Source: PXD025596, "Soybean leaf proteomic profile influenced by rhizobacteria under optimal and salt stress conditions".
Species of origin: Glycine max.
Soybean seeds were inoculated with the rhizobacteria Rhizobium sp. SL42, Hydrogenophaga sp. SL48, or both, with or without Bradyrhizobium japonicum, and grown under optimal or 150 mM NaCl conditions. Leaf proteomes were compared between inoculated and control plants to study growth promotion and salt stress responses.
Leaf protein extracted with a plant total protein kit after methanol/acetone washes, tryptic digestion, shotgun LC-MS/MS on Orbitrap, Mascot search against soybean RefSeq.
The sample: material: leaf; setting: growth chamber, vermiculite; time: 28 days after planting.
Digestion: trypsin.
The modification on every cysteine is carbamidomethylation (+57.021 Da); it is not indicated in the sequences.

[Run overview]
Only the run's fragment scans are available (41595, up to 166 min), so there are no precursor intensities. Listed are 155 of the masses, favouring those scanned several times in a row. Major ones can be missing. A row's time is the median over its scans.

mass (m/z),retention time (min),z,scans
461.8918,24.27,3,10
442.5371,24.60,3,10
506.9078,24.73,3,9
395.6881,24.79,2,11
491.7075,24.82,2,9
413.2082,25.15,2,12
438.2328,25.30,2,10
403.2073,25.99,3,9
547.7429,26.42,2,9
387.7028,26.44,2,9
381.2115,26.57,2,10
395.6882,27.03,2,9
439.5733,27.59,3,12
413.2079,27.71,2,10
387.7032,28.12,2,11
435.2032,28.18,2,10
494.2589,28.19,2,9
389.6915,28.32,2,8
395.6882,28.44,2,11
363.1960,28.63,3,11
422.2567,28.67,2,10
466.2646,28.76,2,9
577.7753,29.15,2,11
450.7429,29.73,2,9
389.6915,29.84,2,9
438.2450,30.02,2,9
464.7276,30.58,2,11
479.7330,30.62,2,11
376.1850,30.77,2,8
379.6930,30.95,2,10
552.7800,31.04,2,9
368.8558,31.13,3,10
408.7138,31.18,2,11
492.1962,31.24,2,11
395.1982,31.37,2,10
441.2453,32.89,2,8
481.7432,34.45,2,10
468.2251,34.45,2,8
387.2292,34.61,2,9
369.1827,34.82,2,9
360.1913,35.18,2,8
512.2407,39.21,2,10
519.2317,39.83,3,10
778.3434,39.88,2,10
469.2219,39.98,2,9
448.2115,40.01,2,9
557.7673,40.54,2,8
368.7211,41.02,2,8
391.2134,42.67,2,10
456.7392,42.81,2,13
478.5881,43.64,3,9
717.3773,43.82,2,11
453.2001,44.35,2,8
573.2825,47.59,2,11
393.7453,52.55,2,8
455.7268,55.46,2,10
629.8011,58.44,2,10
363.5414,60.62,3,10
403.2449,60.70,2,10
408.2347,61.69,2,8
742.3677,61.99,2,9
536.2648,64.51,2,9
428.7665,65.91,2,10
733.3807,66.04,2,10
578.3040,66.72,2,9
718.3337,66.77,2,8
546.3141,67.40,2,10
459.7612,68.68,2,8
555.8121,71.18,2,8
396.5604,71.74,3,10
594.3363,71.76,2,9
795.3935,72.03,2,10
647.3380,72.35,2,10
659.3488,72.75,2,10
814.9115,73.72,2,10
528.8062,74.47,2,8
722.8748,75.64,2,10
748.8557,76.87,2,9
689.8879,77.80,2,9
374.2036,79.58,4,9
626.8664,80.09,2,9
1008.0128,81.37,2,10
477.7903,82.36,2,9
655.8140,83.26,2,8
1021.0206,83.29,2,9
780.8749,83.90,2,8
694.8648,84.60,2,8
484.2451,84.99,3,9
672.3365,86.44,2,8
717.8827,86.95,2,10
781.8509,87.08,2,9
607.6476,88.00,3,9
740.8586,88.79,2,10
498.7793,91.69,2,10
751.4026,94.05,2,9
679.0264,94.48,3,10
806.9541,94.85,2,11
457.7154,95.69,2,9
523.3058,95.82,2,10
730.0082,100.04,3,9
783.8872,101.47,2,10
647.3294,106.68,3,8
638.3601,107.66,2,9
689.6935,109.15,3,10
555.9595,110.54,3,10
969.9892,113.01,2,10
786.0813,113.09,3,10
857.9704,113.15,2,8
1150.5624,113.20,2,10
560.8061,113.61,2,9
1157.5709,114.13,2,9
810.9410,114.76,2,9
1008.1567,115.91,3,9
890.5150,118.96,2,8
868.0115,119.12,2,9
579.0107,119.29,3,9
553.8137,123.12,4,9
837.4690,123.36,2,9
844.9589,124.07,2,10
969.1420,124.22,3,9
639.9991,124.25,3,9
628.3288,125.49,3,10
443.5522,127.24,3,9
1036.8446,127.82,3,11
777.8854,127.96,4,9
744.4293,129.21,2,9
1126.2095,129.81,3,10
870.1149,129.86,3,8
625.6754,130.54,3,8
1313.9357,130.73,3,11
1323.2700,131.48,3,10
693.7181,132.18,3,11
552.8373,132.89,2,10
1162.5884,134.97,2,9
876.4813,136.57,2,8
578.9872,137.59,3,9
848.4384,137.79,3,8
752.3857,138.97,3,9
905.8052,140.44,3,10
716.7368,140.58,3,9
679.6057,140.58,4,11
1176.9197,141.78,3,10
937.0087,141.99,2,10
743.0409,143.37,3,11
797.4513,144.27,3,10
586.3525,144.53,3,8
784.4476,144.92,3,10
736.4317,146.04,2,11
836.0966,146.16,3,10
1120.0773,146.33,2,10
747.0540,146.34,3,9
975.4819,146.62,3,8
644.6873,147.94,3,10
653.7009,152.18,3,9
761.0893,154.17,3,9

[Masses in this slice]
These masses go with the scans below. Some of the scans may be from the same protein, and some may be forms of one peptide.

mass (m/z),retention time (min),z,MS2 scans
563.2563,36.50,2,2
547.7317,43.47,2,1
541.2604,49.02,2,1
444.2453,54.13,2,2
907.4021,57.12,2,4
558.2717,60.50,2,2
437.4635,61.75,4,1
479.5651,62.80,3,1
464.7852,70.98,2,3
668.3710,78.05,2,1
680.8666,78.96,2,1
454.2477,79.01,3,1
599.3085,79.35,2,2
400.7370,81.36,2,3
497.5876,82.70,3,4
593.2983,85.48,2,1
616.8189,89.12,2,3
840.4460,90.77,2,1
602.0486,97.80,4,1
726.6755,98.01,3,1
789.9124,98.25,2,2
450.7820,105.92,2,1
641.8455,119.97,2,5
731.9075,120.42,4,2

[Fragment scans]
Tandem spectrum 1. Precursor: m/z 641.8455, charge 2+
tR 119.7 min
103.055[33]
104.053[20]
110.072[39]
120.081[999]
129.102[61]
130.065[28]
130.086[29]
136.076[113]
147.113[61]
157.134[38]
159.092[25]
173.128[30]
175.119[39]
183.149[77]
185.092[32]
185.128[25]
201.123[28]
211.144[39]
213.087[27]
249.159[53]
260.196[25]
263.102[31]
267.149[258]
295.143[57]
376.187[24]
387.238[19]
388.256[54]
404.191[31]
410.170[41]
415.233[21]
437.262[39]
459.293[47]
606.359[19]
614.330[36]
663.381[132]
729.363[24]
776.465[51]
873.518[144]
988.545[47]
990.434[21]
Rank 1: FFDPLGFAGAIK
Confidence: high, 99%
Source protein: Chlorophyll a-b binding protein, chloroplastic (LOC100783223, I1KR46)
Peak labels: y1 (147.113), y2 (260.196), y4 (388.256), y5 (459.293), y6 (606.359), y7 (663.381), y8 (776.465), y9 (873.518), y9++ (437.262), y10 (988.545), b2 (295.143), b3 (410.170), y1-H2O (129.102), y1-NH3 (130.086), a2 (267.149), AI-CO internal (157.134), PL-CO internal (183.149), DP-CO internal (185.092), AI internal (185.128), PL internal (211.144), DP internal (213.087), FD internal (263.102), PLGF internal (415.233), imm. F (120.081)

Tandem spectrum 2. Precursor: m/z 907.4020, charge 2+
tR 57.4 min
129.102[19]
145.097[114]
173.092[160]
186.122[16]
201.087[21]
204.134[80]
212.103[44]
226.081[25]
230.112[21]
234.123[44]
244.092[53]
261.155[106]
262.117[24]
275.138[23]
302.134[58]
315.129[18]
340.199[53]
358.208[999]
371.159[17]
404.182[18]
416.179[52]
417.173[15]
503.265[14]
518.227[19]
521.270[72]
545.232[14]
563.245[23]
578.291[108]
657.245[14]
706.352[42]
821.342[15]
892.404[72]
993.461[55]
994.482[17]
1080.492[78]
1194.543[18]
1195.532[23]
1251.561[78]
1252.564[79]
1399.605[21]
Rank 1: TAENFGNSTGEQGYPGGK
Confidence: high, 99%
Source protein: Chlorophyll a-b binding protein, chloroplastic (LOC100783223, I1KR46)
Peak labels: y2 (204.134), y3 (261.155), y4 (358.208), y5 (521.270), y6 (578.291), y7 (706.352), y10 (993.461), y11 (1080.492), y12 (1194.543), y13 (1251.561), b2 (173.092), b3 (302.134), b4 (416.179), b5 (563.245), b8 (821.342), y1-H2O (129.102), y2-H2O (186.122), y4-H2O (340.199), b5-H2O (545.232), a2 (145.097), AE internal (201.087), PGG internal (212.103), EN-H2O internal (226.081), NF-CO internal (234.123), EN internal (244.092), NF internal (262.117), AEN internal (315.129), y13 isotope (1252.564)

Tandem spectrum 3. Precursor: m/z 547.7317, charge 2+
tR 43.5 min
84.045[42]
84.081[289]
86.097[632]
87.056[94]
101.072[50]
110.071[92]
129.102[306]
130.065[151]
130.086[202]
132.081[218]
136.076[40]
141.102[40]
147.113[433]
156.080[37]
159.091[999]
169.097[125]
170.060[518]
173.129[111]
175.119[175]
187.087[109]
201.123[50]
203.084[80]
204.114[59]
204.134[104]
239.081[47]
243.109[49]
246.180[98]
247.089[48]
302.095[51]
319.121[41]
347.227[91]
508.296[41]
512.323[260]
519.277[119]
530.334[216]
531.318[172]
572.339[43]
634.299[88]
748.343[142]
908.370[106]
Rank 1: WCNDGDTVK
Confidence: high, 99%
Source protein: Inositol-1,4,5-trisphosphate 5-phosphatase (LOC100796964, I1M6T9)
Peak labels: y1 (147.113), y2 (246.180), y3 (347.227), y5 (519.277), y6 (634.299), y7 (748.343), y8 (908.370), y1-H2O (129.102), y1-NH3 (130.086), a2 (319.121), imm. K-NH3 (84.081), imm. N (87.056), imm. W (159.091)

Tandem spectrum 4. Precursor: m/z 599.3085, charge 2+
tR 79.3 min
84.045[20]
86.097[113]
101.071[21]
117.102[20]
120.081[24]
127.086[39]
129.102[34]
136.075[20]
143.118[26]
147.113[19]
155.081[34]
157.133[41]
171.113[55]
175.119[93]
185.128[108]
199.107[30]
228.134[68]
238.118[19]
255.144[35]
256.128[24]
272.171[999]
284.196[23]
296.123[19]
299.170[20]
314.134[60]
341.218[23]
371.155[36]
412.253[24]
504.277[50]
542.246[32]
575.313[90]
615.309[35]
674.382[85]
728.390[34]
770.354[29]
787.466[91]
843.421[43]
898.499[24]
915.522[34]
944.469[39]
Rank 1: VGPTDLDIDPR
Confidence: high, 99%
Source protein: Subtilisin-like protease SBT1.4 (LOC100796787, I1KHC9)
Peak labels: y1 (175.119), y2 (272.171), y5 (615.309), y6 (728.390), y7 (843.421), y8 (944.469), y2-NH3 (255.144), a2 (129.102), GP-CO internal (127.086), GP internal (155.081), PT-CO internal (171.113), PT internal (199.107), GPT-H2O internal (238.118), GPT internal (256.128), PTD-H2O internal (296.123), PTD internal (314.134), GPTD internal (371.155), PTDLD internal (542.246), imm. L/I (86.097)
Likely co-fragmented peptide: LAVQLVAGGSGVK, charge 2, m/z 599.86; its peaks: y1 (147.113), b2 (185.128), b3 (284.196), b4 (412.253), y6 (504.277), y7 (575.313), y8 (674.382), y9 (787.466), y10 (915.522)

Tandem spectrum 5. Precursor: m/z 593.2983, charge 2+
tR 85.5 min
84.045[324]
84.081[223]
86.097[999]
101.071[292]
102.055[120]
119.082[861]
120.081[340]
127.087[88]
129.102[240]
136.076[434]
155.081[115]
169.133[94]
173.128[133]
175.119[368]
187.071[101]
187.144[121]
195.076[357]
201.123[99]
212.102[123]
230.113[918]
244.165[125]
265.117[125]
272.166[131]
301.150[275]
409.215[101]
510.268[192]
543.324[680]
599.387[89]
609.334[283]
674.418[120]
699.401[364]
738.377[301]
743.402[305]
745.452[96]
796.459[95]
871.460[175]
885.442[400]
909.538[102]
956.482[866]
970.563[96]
Rank 1: TQAFEVTFSR
Confidence: high, 99%
Source protein: Subtilisin-like protease SBT1.4 (LOC100796787, I1KHC9)
Peak labels: y1 (175.119), y3 (409.215), y4 (510.268), y5 (609.334), y6 (738.377), y7 (885.442), y8 (956.482), b2 (230.113), b3 (301.150), b2-H2O (212.102), imm. E-H2O (84.045), imm. Q (101.071), imm. E (102.055), imm. F (120.081)
Likely co-fragmented peptide: KLIGATDPLQAEPGTIR, charge 3, m/z 594.00; its peaks: y5 (543.324), b7 (699.401), y7 (743.402), b8 (796.459), y8 (871.460), b9 (909.538)

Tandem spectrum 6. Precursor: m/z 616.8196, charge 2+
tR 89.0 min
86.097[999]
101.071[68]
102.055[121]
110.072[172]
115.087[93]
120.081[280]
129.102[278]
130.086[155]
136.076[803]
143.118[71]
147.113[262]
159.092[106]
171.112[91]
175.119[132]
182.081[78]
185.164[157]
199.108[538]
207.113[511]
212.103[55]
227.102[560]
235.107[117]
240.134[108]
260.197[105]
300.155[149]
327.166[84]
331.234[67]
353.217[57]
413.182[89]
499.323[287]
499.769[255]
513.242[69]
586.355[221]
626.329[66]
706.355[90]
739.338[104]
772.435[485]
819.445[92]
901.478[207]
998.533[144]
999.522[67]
Rank 1: AYPEWSPAAIK
Confidence: high, 99%
Source protein: Subtilisin-like protease SBT1.4 (LOC100796787, I1KHC9)
Peak labels: y1 (147.113), y2 (260.197), y3 (331.234), y5 (499.323), y6 (586.355), y7 (772.435), y8 (901.478), y9 (998.533), y9++ (499.769), b2 (235.107), y1-H2O (129.102), y1-NH3 (130.086), a2 (207.113), PE-CO internal (199.108), PE internal (227.102), PAA internal (240.134), SPAA internal (327.166), PAAI internal (353.217), PEW internal (413.182), imm. L/I (86.097), imm. E (102.055), imm. Y (136.076), imm. W (159.092)

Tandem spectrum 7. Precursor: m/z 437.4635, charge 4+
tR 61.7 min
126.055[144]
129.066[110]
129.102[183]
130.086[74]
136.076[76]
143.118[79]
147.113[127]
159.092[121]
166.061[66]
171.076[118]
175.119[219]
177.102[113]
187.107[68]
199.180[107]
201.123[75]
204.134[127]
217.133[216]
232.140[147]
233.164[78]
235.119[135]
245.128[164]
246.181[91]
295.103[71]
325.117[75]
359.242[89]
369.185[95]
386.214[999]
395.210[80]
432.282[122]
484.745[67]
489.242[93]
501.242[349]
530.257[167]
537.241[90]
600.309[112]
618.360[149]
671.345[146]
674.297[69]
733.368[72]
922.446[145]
Rank 1: ESNPFIHGAGHVDPNR
Confidence: fairly high, 90%
Source protein: Subtilisin-like protease SBT1.4 (LOC100796787, I1KHC9)
Peak labels: y1 (175.119), y3 (386.214), y4 (501.242), y5 (600.309), y6++ (369.185), y9 (922.446), y10++ (530.257)

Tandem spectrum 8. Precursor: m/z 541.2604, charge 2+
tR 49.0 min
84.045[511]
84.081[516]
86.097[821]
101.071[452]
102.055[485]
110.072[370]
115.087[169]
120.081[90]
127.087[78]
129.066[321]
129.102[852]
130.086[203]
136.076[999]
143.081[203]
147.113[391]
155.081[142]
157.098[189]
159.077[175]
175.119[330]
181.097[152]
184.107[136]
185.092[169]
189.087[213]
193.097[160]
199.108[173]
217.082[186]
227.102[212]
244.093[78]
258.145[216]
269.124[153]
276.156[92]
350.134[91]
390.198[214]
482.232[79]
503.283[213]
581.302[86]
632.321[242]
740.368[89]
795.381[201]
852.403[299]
Rank 1: GATGYELNEK
Confidence: high, 99%
Source protein: DUF538 domain-containing protein (LOC100527514, I1JQM7)
Peak labels: y1 (147.113), y2 (276.156), y3 (390.198), y4 (503.283), y5 (632.321), y6 (795.381), y7 (852.403), b2 (129.066), y1-H2O (129.102), y1-NH3 (130.086), y2-H2O (258.145), b4-H2O (269.124), a2 (101.071), TG internal (159.077), NE internal (244.093), GYE internal (350.134), imm. E-H2O (84.045), imm. K-NH3 (84.081), imm. L/I (86.097), imm. E (102.055), imm. Y (136.076)

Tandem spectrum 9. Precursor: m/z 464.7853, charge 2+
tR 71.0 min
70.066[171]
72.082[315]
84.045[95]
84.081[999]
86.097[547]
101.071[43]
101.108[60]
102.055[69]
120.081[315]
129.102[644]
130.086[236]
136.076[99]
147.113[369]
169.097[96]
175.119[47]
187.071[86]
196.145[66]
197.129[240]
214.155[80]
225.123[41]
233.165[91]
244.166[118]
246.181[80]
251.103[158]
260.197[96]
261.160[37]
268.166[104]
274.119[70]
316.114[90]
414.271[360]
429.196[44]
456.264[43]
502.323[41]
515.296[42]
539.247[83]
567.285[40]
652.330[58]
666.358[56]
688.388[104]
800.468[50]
Rank 1: KSWIPAVK
Confidence: high, 99%
Source protein: Chlorophyll a-b binding protein, chloroplastic (LOC100783223, I1KR46)
Peak labels: y1 (147.113), y2 (246.181), y4 (414.271), y7 (800.468), b4 (515.296), y1-H2O (129.102), y1-NH3 (130.086), b6-NH3 (666.358), a1 (101.108), PAV internal (268.166), imm. P (70.066), imm. V (72.082), imm. K-NH3 (84.081), imm. L/I (86.097)

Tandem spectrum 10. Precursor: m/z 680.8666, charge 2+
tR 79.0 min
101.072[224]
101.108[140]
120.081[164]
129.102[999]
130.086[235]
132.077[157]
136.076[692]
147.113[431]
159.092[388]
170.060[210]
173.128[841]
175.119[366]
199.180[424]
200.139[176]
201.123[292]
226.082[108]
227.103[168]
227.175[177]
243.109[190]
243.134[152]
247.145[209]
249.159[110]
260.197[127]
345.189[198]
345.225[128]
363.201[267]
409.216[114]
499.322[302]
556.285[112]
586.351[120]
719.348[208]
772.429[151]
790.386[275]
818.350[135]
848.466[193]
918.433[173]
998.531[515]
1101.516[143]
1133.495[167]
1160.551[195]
Relative to scan 6, the neutral mass is about 128.09 Da heavier. Recurring here: scan 6's y1, y2, y5, y6, y7 and y9. Shifted by that mass: that scan's b2 to 363.201 (b3 here).
Rank 1: KAYPEWSPAAIK
Confidence: high, 99%
Source protein: Subtilisin-like protease SBT1.4 (LOC100796787, I1KHC9)
Peak labels: y1 (147.113), y2 (260.197), y5 (499.322), y6 (586.351), y7 (772.429), y9 (998.531), b2 (200.139), b3 (363.201), b10 (1101.516), y1-H2O (129.102), y1-NH3 (130.086), b3-H2O (345.189), a1 (101.108), imm. Y (136.076), imm. W (159.092)

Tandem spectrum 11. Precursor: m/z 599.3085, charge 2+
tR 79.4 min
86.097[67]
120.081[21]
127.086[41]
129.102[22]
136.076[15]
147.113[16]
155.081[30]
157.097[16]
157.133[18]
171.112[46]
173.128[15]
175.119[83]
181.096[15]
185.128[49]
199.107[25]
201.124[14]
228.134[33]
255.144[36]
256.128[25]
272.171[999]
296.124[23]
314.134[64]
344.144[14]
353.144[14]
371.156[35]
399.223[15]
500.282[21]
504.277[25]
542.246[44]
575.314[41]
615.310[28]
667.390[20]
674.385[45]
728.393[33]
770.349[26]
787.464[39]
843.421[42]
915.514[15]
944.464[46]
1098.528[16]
The same precursor as scan 4 and at about the same time. Shared peaks include scan 4's y1, y2, y5, y6, y7 and y8.
Rank 1: VGPTDLDIDPR
Confidence: high, 99%
Source protein: Subtilisin-like protease SBT1.4 (LOC100796787, I1KHC9)
Peak labels: y1 (175.119), y2 (272.171), y4 (500.282), y5 (615.310), y6 (728.393), y7 (843.421), y8 (944.464), b2 (157.097), y2-NH3 (255.144), a2 (129.102), GP-CO internal (127.086), GP internal (155.081), PT-CO internal (171.112), PT-H2O internal (181.096), PT internal (199.107), GPT internal (256.128), PTD-H2O internal (296.124), PTD internal (314.134), DLD internal (344.144), GPTD internal (371.156), PTDLD internal (542.246), imm. L/I (86.097)
Likely co-fragmented peptide: LAVQLVAGGSGVK, charge 2, m/z 599.86; its peaks: y1 (147.113), b2 (185.128), y6 (504.277), y7 (575.314), y8 (674.385), y9 (787.464)

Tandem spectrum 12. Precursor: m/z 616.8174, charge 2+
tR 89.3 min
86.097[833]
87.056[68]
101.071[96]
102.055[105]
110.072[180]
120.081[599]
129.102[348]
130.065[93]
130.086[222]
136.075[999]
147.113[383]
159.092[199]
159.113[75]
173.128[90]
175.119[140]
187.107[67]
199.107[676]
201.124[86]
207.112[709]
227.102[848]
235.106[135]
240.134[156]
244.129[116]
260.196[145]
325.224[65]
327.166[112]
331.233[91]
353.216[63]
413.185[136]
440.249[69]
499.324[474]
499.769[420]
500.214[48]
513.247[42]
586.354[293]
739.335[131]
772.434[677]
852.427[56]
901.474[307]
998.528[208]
Same precursor as scan 6 and at about the same time. Recurring here: scan 6's y2, y3, y5, y6, y7, y8, y9 and y9++.
Rank 1: AYPEWSPAAIK
Confidence: high, 99%
Source protein: Subtilisin-like protease SBT1.4 (LOC100796787, I1KHC9)
Peak labels: y1 (147.113), y2 (260.196), y3 (331.233), y5 (499.324), y6 (586.354), y7 (772.434), y8 (901.474), y9 (998.528), y9++ (499.769), b2 (235.106), y1-H2O (129.102), y1-NH3 (130.086), a2 (207.112), PE-CO internal (199.107), PE internal (227.102), PAA internal (240.134), SPAA internal (327.166), PAAI internal (353.216), PEWS internal (500.214), imm. L/I (86.097), imm. E (102.055), imm. Y (136.075), imm. W (159.092)

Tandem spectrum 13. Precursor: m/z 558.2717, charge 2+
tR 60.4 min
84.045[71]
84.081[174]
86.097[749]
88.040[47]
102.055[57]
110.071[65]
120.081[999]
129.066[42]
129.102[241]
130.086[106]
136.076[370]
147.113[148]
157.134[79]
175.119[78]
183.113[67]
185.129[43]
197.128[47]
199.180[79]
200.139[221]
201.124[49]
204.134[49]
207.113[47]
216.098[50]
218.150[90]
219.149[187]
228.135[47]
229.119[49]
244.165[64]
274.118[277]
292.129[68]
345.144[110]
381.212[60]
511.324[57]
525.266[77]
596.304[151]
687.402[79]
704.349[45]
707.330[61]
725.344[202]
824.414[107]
Rank 1: GSFVEAGSYAK
Confidence: high, 99%
Source protein: Uncharacterized protein (LOC100813557, I1JJG0)
Peak labels: y1 (147.113), y2 (218.150), y3 (381.212), y5 (525.266), y6 (596.304), y7 (725.344), y8 (824.414), b3 (292.129), y1-H2O (129.102), y1-NH3 (130.086), y2-H2O (200.139), y2-NH3 (201.124), y7-H2O (707.330), b3-H2O (274.118), AG internal (129.066), AGS internal (216.098), VE internal (229.119), imm. E-H2O (84.045), imm. K-NH3 (84.081), imm. E (102.055), imm. F (120.081), imm. Y (136.076)

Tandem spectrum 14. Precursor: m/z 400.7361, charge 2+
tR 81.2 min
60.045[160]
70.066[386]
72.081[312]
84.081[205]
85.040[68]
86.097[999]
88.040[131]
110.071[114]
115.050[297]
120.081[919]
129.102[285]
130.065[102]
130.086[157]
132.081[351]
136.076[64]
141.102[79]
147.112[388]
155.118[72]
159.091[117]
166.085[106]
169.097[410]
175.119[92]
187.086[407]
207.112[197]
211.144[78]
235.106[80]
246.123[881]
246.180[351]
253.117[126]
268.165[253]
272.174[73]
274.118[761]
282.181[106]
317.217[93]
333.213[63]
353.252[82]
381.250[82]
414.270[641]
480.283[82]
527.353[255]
Against scan 9, the neutral mass is about 128.10 Da lighter. The peaks in common include scan 9's y1, y2 and y4.
Rank 1: SWIPAVK
Confidence: high, 99%
Source protein: Chlorophyll a-b binding protein, chloroplastic (LOC100783223, I1KR46)
Peak labels: y1 (147.112), y2 (246.180), y3 (317.217), y4 (414.270), y5 (527.353), b2 (274.118), y1-H2O (129.102), y1-NH3 (130.086), a1 (60.045), a2 (246.123), PA-CO internal (141.102), PA internal (169.097), IP internal (211.144), PAV internal (268.165), IPA internal (282.181), IPAV internal (381.250), imm. P (70.066), imm. V (72.081), imm. K-NH3 (84.081), imm. L/I (86.097), imm. W (159.091)

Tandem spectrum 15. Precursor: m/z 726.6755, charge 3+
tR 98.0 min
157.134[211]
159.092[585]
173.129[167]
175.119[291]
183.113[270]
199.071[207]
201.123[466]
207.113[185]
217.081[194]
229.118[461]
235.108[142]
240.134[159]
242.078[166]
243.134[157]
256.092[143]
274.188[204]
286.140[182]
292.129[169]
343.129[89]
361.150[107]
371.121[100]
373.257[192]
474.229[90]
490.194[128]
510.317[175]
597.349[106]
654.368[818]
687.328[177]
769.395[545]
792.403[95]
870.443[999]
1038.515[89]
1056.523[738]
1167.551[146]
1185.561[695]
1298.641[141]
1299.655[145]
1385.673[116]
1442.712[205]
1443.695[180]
Rank 1: LDGSESFGSIEWTDGSHVVR
Confidence: high, 99%
Source protein: Subtilisin-like protease SBT1.4 (LOC100796787, I1KHC9)
Peak labels: y1 (175.119), y2 (274.188), y3 (373.257), y4 (510.317), y5 (597.349), y6 (654.368), y7 (769.395), y8 (870.443), y9 (1056.523), y10 (1185.561), y11 (1298.641), y12 (1385.673), y13 (1442.712), b2 (229.118), b3 (286.140), y9-H2O (1038.515), y10-H2O (1167.551), a2 (201.123), SE-H2O internal (199.071), SF-CO internal (207.113), SE internal (217.081), SF internal (235.108), IE internal (243.134), SFG internal (292.129), imm. W (159.092), y11 isotope (1299.655)

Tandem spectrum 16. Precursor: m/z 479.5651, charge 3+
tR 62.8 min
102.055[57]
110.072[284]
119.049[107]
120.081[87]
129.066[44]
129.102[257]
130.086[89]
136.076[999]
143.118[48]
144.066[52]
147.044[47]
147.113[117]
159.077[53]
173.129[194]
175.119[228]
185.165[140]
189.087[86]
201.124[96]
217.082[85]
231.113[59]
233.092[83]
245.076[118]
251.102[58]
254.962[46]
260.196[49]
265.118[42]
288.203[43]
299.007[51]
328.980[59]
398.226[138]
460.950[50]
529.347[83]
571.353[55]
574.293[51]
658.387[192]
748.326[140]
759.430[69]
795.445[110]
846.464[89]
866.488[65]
Rank 1: YDEYAHEQIIR
Confidence: high, 99%
Source protein: Beta-amylase (LOC100781423, K7MJ07)
Peak labels: y1 (175.119), y2 (288.203), y4 (529.347), y5 (658.387), y6 (795.445), y6++ (398.226), y7 (866.488), a2 (251.102), DE-CO internal (217.082), DE internal (245.076), imm. E (102.055), imm. H (110.072), imm. Y (136.076)

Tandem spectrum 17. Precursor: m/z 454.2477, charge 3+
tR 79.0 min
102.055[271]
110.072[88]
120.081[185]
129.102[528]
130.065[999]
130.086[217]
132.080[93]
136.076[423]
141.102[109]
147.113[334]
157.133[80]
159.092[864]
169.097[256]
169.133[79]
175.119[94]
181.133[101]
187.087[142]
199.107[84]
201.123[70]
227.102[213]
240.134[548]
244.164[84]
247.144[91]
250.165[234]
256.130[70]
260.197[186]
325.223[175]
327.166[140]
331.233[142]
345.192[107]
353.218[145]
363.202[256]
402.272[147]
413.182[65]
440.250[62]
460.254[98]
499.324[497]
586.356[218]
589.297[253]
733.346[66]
The same neutral mass as scan 10, in a different charge state and at about the same time. The peaks in common include scan 10's b3, y1, y2, y5 and y6.
Rank 1: KAYPEWSPAAIK
Confidence: high, 99%
Source protein: Subtilisin-like protease SBT1.4 (LOC100796787, I1KHC9)
Peak labels: y1 (147.113), y2 (260.197), y3 (331.233), y4 (402.272), y5 (499.324), y5++ (250.165), y6 (586.356), b3 (363.202), b4 (460.254), b5 (589.297), y1-H2O (129.102), y1-NH3 (130.086), b3-H2O (345.192), PA-CO internal (141.102), PA internal (169.097), PE-CO internal (199.107), PE internal (227.102), PAA internal (240.134), SPA internal (256.130), SPAA internal (327.166), PAAI internal (353.218), PEW internal (413.182), imm. E (102.055), imm. Y (136.076), imm. W (159.092)

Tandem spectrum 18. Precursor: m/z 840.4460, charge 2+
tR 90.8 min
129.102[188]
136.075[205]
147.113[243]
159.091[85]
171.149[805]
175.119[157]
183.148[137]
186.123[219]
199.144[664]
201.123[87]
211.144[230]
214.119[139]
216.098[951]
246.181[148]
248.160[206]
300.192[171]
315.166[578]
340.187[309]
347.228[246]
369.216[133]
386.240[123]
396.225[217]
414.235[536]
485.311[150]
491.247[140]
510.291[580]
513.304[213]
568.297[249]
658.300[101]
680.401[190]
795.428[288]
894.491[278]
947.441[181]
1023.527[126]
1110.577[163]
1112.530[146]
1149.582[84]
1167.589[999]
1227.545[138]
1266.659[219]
Rank 1: VVTNVGSEVDAVYTVK
Confidence: high, 99%
Source protein: Subtilisin-like protease SBT1.4 (LOC100796787, I1KHC9)
Peak labels: y1 (147.113), y2 (246.181), y3 (347.228), y4 (510.291), y6 (680.401), y7 (795.428), y8 (894.491), y9 (1023.527), y10 (1110.577), y11 (1167.589), y12 (1266.659), b2 (199.144), b3 (300.192), b4 (414.235), b5 (513.304), y1-H2O (129.102), y11-H2O (1149.582), b4-H2O (396.225), a2 (171.149), a4 (386.240), a5 (485.311), NV-CO internal (186.123), VT internal (201.123), NV internal (214.119), TN internal (216.098), VTN internal (315.166), imm. Y (136.075)

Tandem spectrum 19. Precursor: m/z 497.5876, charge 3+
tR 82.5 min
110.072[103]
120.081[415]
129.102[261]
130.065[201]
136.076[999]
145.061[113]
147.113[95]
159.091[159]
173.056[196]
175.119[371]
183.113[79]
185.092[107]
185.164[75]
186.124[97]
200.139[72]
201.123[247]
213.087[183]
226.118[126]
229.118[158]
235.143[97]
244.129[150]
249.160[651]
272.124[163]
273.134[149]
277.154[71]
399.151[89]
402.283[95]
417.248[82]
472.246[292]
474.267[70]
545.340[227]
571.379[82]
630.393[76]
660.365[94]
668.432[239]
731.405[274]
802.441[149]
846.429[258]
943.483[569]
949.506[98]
Rank 1: DGVYIPDADKLER
Confidence: high, 99%
Source protein: Chlorophyll a-b binding protein, chloroplastic (LOC100783223, I1KR46)
Peak labels: y1 (175.119), y3 (417.248), y4 (545.340), y5 (660.365), y6 (731.405), y7 (846.429), y8 (943.483), y8++ (472.246), b2 (173.056), b3 (272.124), a2 (145.061), a3 (244.129), PD-CO internal (185.092), PD internal (213.087), YI-CO internal (249.160), YI internal (277.154), PDAD internal (399.151), imm. Y (136.076)

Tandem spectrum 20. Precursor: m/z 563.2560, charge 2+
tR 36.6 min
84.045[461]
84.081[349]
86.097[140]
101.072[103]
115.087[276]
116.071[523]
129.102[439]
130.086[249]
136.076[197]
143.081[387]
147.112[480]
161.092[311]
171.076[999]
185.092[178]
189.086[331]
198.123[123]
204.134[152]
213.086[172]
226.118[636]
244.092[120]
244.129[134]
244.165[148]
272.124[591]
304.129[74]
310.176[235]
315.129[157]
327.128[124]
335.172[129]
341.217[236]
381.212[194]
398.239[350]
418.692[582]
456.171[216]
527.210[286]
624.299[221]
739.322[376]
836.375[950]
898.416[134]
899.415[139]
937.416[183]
Rank 1: STTPDNEAYK
Confidence: high, 99%
Source protein: Bifunctional inhibitor/plant lipid transfer protein/seed storage helical domain-containing protein (LOC100305635, C6SVZ6)
Peak labels: y1 (147.112), y2 (310.176), y3 (381.212), y5 (624.299), y6 (739.322), y7 (836.375), y7++ (418.692), y8 (937.416), b2 (189.086), y1-H2O (129.102), y1-NH3 (130.086), b2-H2O (171.076), b3-H2O (272.124), a2 (161.092), PD-CO internal (185.092), PD internal (213.086), NE internal (244.092), NEA internal (315.129), PDN internal (327.128), PDNE internal (456.171), PDNEA internal (527.210), imm. E-H2O (84.045), imm. K-NH3 (84.081), imm. Y (136.076)

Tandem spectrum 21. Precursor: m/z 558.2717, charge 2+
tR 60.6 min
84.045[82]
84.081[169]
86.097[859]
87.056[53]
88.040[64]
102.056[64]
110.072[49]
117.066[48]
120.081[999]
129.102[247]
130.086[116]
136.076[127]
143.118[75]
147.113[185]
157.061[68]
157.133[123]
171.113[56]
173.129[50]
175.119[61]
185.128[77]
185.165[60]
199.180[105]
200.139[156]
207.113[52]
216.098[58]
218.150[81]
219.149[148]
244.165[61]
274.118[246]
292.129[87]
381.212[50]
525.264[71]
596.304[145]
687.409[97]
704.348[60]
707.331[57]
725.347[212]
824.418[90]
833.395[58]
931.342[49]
The same precursor as scan 13 and at about the same time. Shared peaks include scan 13's b3, y1, y2, y3, y5, y6, y7 and y8.
Rank 1: GSFVEAGSYAK
Confidence: high, 99%
Source protein: Uncharacterized protein (LOC100813557, I1JJG0)
Peak labels: y1 (147.113), y2 (218.150), y3 (381.212), y5 (525.264), y6 (596.304), y7 (725.347), y8 (824.418), b3 (292.129), y1-H2O (129.102), y1-NH3 (130.086), y2-H2O (200.139), y7-H2O (707.331), b3-H2O (274.118), a2 (117.066), AGS internal (216.098), imm. E-H2O (84.045), imm. K-NH3 (84.081), imm. E (102.056), imm. F (120.081), imm. Y (136.076)

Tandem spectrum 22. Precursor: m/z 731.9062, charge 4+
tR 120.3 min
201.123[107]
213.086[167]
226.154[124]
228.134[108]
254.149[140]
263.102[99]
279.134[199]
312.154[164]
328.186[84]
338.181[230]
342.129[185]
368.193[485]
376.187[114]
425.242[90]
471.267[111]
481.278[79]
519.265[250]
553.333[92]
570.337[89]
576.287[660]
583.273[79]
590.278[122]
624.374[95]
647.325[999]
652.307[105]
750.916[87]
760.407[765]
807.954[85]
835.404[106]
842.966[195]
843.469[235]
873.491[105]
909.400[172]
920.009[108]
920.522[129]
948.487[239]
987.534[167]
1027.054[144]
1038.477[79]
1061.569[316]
Rank 1: GPNHLTSQILKPDVIAPGVNILAGWTGR
Confidence: fairly high, 90%
Source protein: Subtilisin-like protease SBT1.4 (LOC100796787, I1KHC9)
Peak labels: y5 (576.287), y6 (647.325), y7 (760.407), y8 (873.491), y9 (987.534), b5 (519.265), b8 (835.404), b9 (948.487), b10 (1061.569), b14++ (750.916), b16++ (842.966), b18++ (920.009), PD internal (213.086), KP internal (226.154), NI internal (228.134), PGV internal (254.149), PDV internal (312.154), DVI internal (328.186), PGVN internal (368.193), PDVI internal (425.242), PGVNI internal (481.278), b16++ isotope (843.469)

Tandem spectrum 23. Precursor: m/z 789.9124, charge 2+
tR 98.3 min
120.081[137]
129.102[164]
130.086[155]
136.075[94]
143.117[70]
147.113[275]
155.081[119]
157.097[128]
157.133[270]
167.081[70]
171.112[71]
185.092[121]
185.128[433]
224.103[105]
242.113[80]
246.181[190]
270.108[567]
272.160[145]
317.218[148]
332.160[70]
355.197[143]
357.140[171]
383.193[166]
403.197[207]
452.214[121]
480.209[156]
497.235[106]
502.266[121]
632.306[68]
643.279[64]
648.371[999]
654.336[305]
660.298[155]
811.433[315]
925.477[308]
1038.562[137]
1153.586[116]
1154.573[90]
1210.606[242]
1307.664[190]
Rank 1: LASPGDLNYPSFAVK
Confidence: high, 99%
Source protein: Subtilisin-like protease SBT1.4 (LOC100796787, I1KHC9)
Peak labels: y1 (147.113), y2 (246.181), y3 (317.218), y6 (648.371), y7 (811.433), y8 (925.477), y9 (1038.562), y10 (1153.586), y11 (1210.606), y12 (1307.664), b2 (185.128), b3 (272.160), y1-H2O (129.102), y1-NH3 (130.086), a2 (157.133), AV-CO internal (143.117), PG internal (155.081), SP-CO internal (157.097), SP-H2O internal (167.081), AV internal (171.112), SP internal (185.092), SPG-H2O internal (224.103), SPG internal (242.113), PGD internal (270.108), PSF internal (332.160), SPGD internal (357.140), PGDL internal (383.193), PSFA internal (403.197), PGDLN internal (497.235), PSFAV internal (502.266), PGDLNY internal (660.298), imm. F (120.081), imm. Y (136.075)

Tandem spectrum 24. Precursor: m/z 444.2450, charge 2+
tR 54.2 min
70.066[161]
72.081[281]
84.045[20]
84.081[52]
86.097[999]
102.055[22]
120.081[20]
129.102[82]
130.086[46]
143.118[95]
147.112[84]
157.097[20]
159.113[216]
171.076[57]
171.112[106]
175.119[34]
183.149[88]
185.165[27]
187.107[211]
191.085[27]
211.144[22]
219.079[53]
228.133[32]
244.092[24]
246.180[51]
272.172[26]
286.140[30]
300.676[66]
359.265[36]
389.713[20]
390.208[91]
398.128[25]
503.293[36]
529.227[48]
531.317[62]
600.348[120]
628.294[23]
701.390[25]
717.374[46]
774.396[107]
Rank 1: LGGEGDLVK
Confidence: high, 99%
Source protein: Subtilisin-like protease SBT1.4 (LOC100796787, I1KHC9)
Peak labels: y1 (147.112), y2 (246.180), y3 (359.265), y5 (531.317), y7 (717.374), y8 (774.396), b2 (171.112), b3 (228.133), b6 (529.227), y1-H2O (129.102), y1-NH3 (130.086), a2 (143.118), GGE internal (244.092), GDL internal (286.140), imm. V (72.081), imm. E-H2O (84.045), imm. K-NH3 (84.081), imm. L/I (86.097), imm. E (102.055)

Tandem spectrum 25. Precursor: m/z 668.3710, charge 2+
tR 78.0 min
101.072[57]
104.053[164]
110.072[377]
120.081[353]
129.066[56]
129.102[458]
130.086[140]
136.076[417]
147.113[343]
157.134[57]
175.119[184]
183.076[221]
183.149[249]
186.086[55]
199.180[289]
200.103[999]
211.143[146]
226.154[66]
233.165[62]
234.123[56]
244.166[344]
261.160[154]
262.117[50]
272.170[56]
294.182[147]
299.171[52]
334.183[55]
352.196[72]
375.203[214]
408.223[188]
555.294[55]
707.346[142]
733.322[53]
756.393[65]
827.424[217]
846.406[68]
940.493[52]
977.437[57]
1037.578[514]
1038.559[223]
Rank 1: AQVPLAGENALPR
Confidence: high, 99%
Source protein: Beta-amylase (LOC100781423, K7MJ07)
Peak labels: y1 (175.119), y2 (272.170), y7 (756.393), y8 (827.424), y10 (1037.578), b2 (200.103), b3 (299.171), b2-NH3 (183.076), imm. Q (101.072)

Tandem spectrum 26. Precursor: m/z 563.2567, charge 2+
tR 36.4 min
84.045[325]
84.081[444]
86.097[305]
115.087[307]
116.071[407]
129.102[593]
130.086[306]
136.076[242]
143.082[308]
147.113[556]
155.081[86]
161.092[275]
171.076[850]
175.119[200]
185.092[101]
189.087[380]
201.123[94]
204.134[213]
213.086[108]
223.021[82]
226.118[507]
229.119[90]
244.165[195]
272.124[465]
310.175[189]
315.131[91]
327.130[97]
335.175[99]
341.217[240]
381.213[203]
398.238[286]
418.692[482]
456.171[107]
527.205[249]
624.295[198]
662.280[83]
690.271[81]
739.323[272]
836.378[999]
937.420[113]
The same precursor as scan 20 and at about the same time. The peaks in common include scan 20's y1, y2, y3, y5, y6, y7, y7++ and y8.
Rank 1: STTPDNEAYK
Confidence: high, 99%
Source protein: Bifunctional inhibitor/plant lipid transfer protein/seed storage helical domain-containing protein (LOC100305635, C6SVZ6)
Peak labels: y1 (147.113), y2 (310.175), y3 (381.213), y5 (624.295), y6 (739.323), y7 (836.378), y7++ (418.692), y8 (937.420), b2 (189.087), y1-H2O (129.102), y1-NH3 (130.086), b2-H2O (171.076), b3-H2O (272.124), a2 (161.092), PD-CO internal (185.092), PD internal (213.086), NEA internal (315.131), PDN internal (327.130), PDNE internal (456.171), PDNEA internal (527.205), PDNEAY internal (690.271), imm. E-H2O (84.045), imm. K-NH3 (84.081), imm. Y (136.076)

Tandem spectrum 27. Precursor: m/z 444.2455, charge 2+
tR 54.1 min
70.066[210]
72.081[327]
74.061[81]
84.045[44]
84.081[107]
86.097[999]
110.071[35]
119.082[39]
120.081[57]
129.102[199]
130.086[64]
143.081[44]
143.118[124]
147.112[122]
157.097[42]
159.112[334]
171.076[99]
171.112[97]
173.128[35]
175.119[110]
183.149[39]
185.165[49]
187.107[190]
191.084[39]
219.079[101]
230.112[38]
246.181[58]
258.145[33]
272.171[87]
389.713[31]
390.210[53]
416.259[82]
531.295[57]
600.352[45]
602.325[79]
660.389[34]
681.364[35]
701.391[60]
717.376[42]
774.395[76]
Same precursor as scan 24 and at about the same time. Shared peaks include that scan's b2, y1, y2, y7 and y8.
Rank 1: LGGEGDLVK
Confidence: high, 99%
Source protein: Subtilisin-like protease SBT1.4 (LOC100796787, I1KHC9)
Peak labels: y1 (147.112), y2 (246.181), y7 (717.376), y8 (774.395), b2 (171.112), y1-H2O (129.102), y1-NH3 (130.086), a2 (143.118), imm. V (72.081), imm. E-H2O (84.045), imm. K-NH3 (84.081), imm. L/I (86.097)

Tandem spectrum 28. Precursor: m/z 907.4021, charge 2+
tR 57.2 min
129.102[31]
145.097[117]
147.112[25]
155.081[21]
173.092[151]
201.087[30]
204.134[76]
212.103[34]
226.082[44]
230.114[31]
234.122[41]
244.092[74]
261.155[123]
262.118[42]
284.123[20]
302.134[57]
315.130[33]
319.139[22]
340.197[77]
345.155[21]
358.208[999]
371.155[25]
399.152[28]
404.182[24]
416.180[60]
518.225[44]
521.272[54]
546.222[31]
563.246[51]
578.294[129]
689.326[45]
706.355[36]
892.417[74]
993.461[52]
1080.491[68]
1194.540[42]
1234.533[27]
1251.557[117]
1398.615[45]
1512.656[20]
Same precursor as scan 2 and at about the same time. Recurring here: that scan's y4, y5, y6, y7, y10, y11, y12 and y13.
Rank 1: TAENFGNSTGEQGYPGGK
Confidence: high, 99%
Source protein: Chlorophyll a-b binding protein, chloroplastic (LOC100783223, I1KR46)
Peak labels: y1 (147.112), y2 (204.134), y3 (261.155), y4 (358.208), y5 (521.272), y6 (578.294), y7 (706.355), y9 (892.417), y10 (993.461), y11 (1080.491), y12 (1194.540), y13 (1251.557), y14 (1398.615), y15 (1512.656), b2 (173.092), b3 (302.134), b4 (416.180), b5 (563.246), y1-H2O (129.102), y4-H2O (340.197), y7-NH3 (689.326), y13-NH3 (1234.533), b2-H2O (155.081), b3-H2O (284.123), b4-NH3 (399.152), b5-NH3 (546.222), a2 (145.097), AE internal (201.087), PGG internal (212.103), EN-H2O internal (226.082), NF-CO internal (234.122), EN internal (244.092), NF internal (262.118), AEN internal (315.130), NFG internal (319.139)

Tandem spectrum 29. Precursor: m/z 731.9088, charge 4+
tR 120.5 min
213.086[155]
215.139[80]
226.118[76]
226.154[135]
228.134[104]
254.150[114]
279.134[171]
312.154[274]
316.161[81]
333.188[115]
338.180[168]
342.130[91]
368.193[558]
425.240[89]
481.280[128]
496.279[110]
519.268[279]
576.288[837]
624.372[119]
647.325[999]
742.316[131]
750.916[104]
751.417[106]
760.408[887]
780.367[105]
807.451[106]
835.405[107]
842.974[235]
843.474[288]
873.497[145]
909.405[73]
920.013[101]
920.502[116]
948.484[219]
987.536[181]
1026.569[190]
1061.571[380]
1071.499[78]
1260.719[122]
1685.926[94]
The same precursor as scan 22 and at about the same time. Recurring here: scan 22's b14++, b16++, b18++, y5, y6, y7, y8 and y9.
Rank 1: GPNHLTSQILKPDVIAPGVNILAGWTGR
Confidence: high, 99%
Source protein: Subtilisin-like protease SBT1.4 (LOC100796787, I1KHC9)
Peak labels: y3 (333.188), y5 (576.288), y6 (647.325), y7 (760.408), y8 (873.497), y9 (987.536), b5 (519.268), b8 (835.405), b9 (948.484), b10 (1061.571), b14++ (750.916), b15++ (807.451), b16++ (842.974), b18++ (920.013), b20++ (1026.569), y3-NH3 (316.161), PD internal (213.086), LT internal (215.139), APG internal (226.118), KP internal (226.154), NI internal (228.134), PGV internal (254.150), PDV internal (312.154), PGVN internal (368.193), PDVI internal (425.240), PGVNI internal (481.280), PDVIA internal (496.279), b14++ isotope (751.417), b16++ isotope (843.474)

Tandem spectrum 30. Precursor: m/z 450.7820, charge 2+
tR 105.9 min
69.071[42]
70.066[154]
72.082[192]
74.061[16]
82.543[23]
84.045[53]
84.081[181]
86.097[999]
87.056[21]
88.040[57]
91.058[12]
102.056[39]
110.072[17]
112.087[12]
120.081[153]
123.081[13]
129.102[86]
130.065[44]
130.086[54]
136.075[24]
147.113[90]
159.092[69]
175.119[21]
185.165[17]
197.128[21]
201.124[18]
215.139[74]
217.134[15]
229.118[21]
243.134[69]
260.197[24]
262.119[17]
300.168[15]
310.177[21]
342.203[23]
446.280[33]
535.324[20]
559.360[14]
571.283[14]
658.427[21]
Rank 1: IEVLWLK
Confidence: high, 98%
Source protein: DUF538 domain-containing protein (LOC100527514, I1JQM7)
Peak labels: y1 (147.113), y2 (260.197), y3 (446.280), y4 (559.360), y5 (658.427), b2 (243.134), b3 (342.203), y1-H2O (129.102), y1-NH3 (130.086), a2 (215.139), EV-CO internal (201.124), EV internal (229.118), LW internal (300.168), imm. V (72.082), imm. E-H2O (84.045), imm. K-NH3 (84.081), imm. L/I (86.097), imm. E (102.056), imm. W (159.092)

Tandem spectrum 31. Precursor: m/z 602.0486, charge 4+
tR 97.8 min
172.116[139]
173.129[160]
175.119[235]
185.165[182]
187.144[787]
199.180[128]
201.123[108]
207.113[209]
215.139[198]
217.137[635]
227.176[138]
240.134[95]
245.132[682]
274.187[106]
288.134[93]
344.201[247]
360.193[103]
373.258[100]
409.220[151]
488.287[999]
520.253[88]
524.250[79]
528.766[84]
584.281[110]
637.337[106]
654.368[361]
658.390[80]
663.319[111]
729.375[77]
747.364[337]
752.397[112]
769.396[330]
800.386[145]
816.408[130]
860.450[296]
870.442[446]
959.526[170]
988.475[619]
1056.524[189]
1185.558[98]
Relative to scan 15, the neutral mass is about 227.16 Da heavier. Recurring here: scan 15's y1, y2, y3, y6, y7, y8, y9 and y10.
Rank 1: VKLDGSESFGSIEWTDGSHVVR
Confidence: fairly high, 90%
Source protein: Subtilisin-like protease SBT1.4 (LOC100796787, I1KHC9)
Peak labels: y1 (175.119), y2 (274.187), y3 (373.258), y6 (654.368), y7 (769.396), y8 (870.442), y9 (1056.524), y9++ (528.766), y10 (1185.558), b7 (729.375), b8 (816.408), y6-NH3 (637.337), y9-NH3++ (520.253), y10-H2O++ (584.281)

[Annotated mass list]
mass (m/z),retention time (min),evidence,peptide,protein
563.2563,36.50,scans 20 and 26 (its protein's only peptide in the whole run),STTPDNEAYK,Bifunctional inhibitor/plant lipid transfer protein/seed storage helical domain-containing protein (C6SVZ6) (rests on one peptide)
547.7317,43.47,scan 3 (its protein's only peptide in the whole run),WCNDGDTVK,"Inositol-1,4,5-trisphosphate 5-phosphatase (I1M6T9) (rests on one peptide)"
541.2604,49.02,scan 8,GATGYELNEK,DUF538 domain-containing protein (I1JQM7)
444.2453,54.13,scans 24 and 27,LGGEGDLVK,Subtilisin-like protease SBT1.4 (I1KHC9)
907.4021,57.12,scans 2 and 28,TAENFGNSTGEQGYPGGK,"Chlorophyll a-b binding protein, chloroplastic (I1KR46)"
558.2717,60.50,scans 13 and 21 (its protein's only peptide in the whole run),GSFVEAGSYAK,Uncharacterized protein (I1JJG0) (rests on one peptide)
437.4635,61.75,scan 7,ESNPFIHGAGHVDPNR,Subtilisin-like protease SBT1.4 (I1KHC9)
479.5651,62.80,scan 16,YDEYAHEQIIR,Beta-amylase (K7MJ07)
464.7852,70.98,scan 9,KSWIPAVK,"Chlorophyll a-b binding protein, chloroplastic (I1KR46)"
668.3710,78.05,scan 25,AQVPLAGENALPR,Beta-amylase (K7MJ07)
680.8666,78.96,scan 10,KAYPEWSPAAIK,Subtilisin-like protease SBT1.4 (I1KHC9)
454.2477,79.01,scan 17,KAYPEWSPAAIK,Subtilisin-like protease SBT1.4 (I1KHC9)
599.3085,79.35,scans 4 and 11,VGPTDLDIDPR,Subtilisin-like protease SBT1.4 (I1KHC9)
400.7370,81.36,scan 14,SWIPAVK,"Chlorophyll a-b binding protein, chloroplastic (I1KR46)"
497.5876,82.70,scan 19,DGVYIPDADKLER,"Chlorophyll a-b binding protein, chloroplastic (I1KR46)"
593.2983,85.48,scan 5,TQAFEVTFSR,Subtilisin-like protease SBT1.4 (I1KHC9)
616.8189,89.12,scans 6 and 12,AYPEWSPAAIK,Subtilisin-like protease SBT1.4 (I1KHC9)
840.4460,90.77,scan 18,VVTNVGSEVDAVYTVK,Subtilisin-like protease SBT1.4 (I1KHC9)
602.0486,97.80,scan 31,VKLDGSESFGSIEWTDGSHVVR,Subtilisin-like protease SBT1.4 (I1KHC9)
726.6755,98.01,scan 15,LDGSESFGSIEWTDGSHVVR,Subtilisin-like protease SBT1.4 (I1KHC9)
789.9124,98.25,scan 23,LASPGDLNYPSFAVK,Subtilisin-like protease SBT1.4 (I1KHC9)
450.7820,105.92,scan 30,IEVLWLK,DUF538 domain-containing protein (I1JQM7)
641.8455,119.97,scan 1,FFDPLGFAGAIK,"Chlorophyll a-b binding protein, chloroplastic (I1KR46)"
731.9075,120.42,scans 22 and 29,GPNHLTSQILKPDVIAPGVNILAGWTGR,Subtilisin-like protease SBT1.4 (I1KHC9)

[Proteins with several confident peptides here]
- Scans 1, 2, 9, 14, 19 and 28: 5 peptides of Chlorophyll a-b binding protein, chloroplastic (LOC100783223, I1KR46). These scans cover residues 55-62 and 181-223 of its 258 residues.
- Scans 4, 5, 6, 7, 10, 11, 12, 15, 17, 18, 22, 23, 24, 27, 29 and 31: 11 peptides of Subtilisin-like protease SBT1.4 (LOC100796787, I1KHC9). These scans cover residues 496-534, 560-571, 596-611, 663-686, 690-705 and 729-760 of its 775 residues.
- Scans 8 and 30: 2 peptides of DUF538 domain-containing protein (LOC100527514, I1JQM7). These scans cover residues 49-58 and 104-110 of its 161 residues.
- Scans 16 and 25: 2 peptides of Beta-amylase (LOC100781423, K7MJ07). These scans cover residues 468-491 of its 570 residues.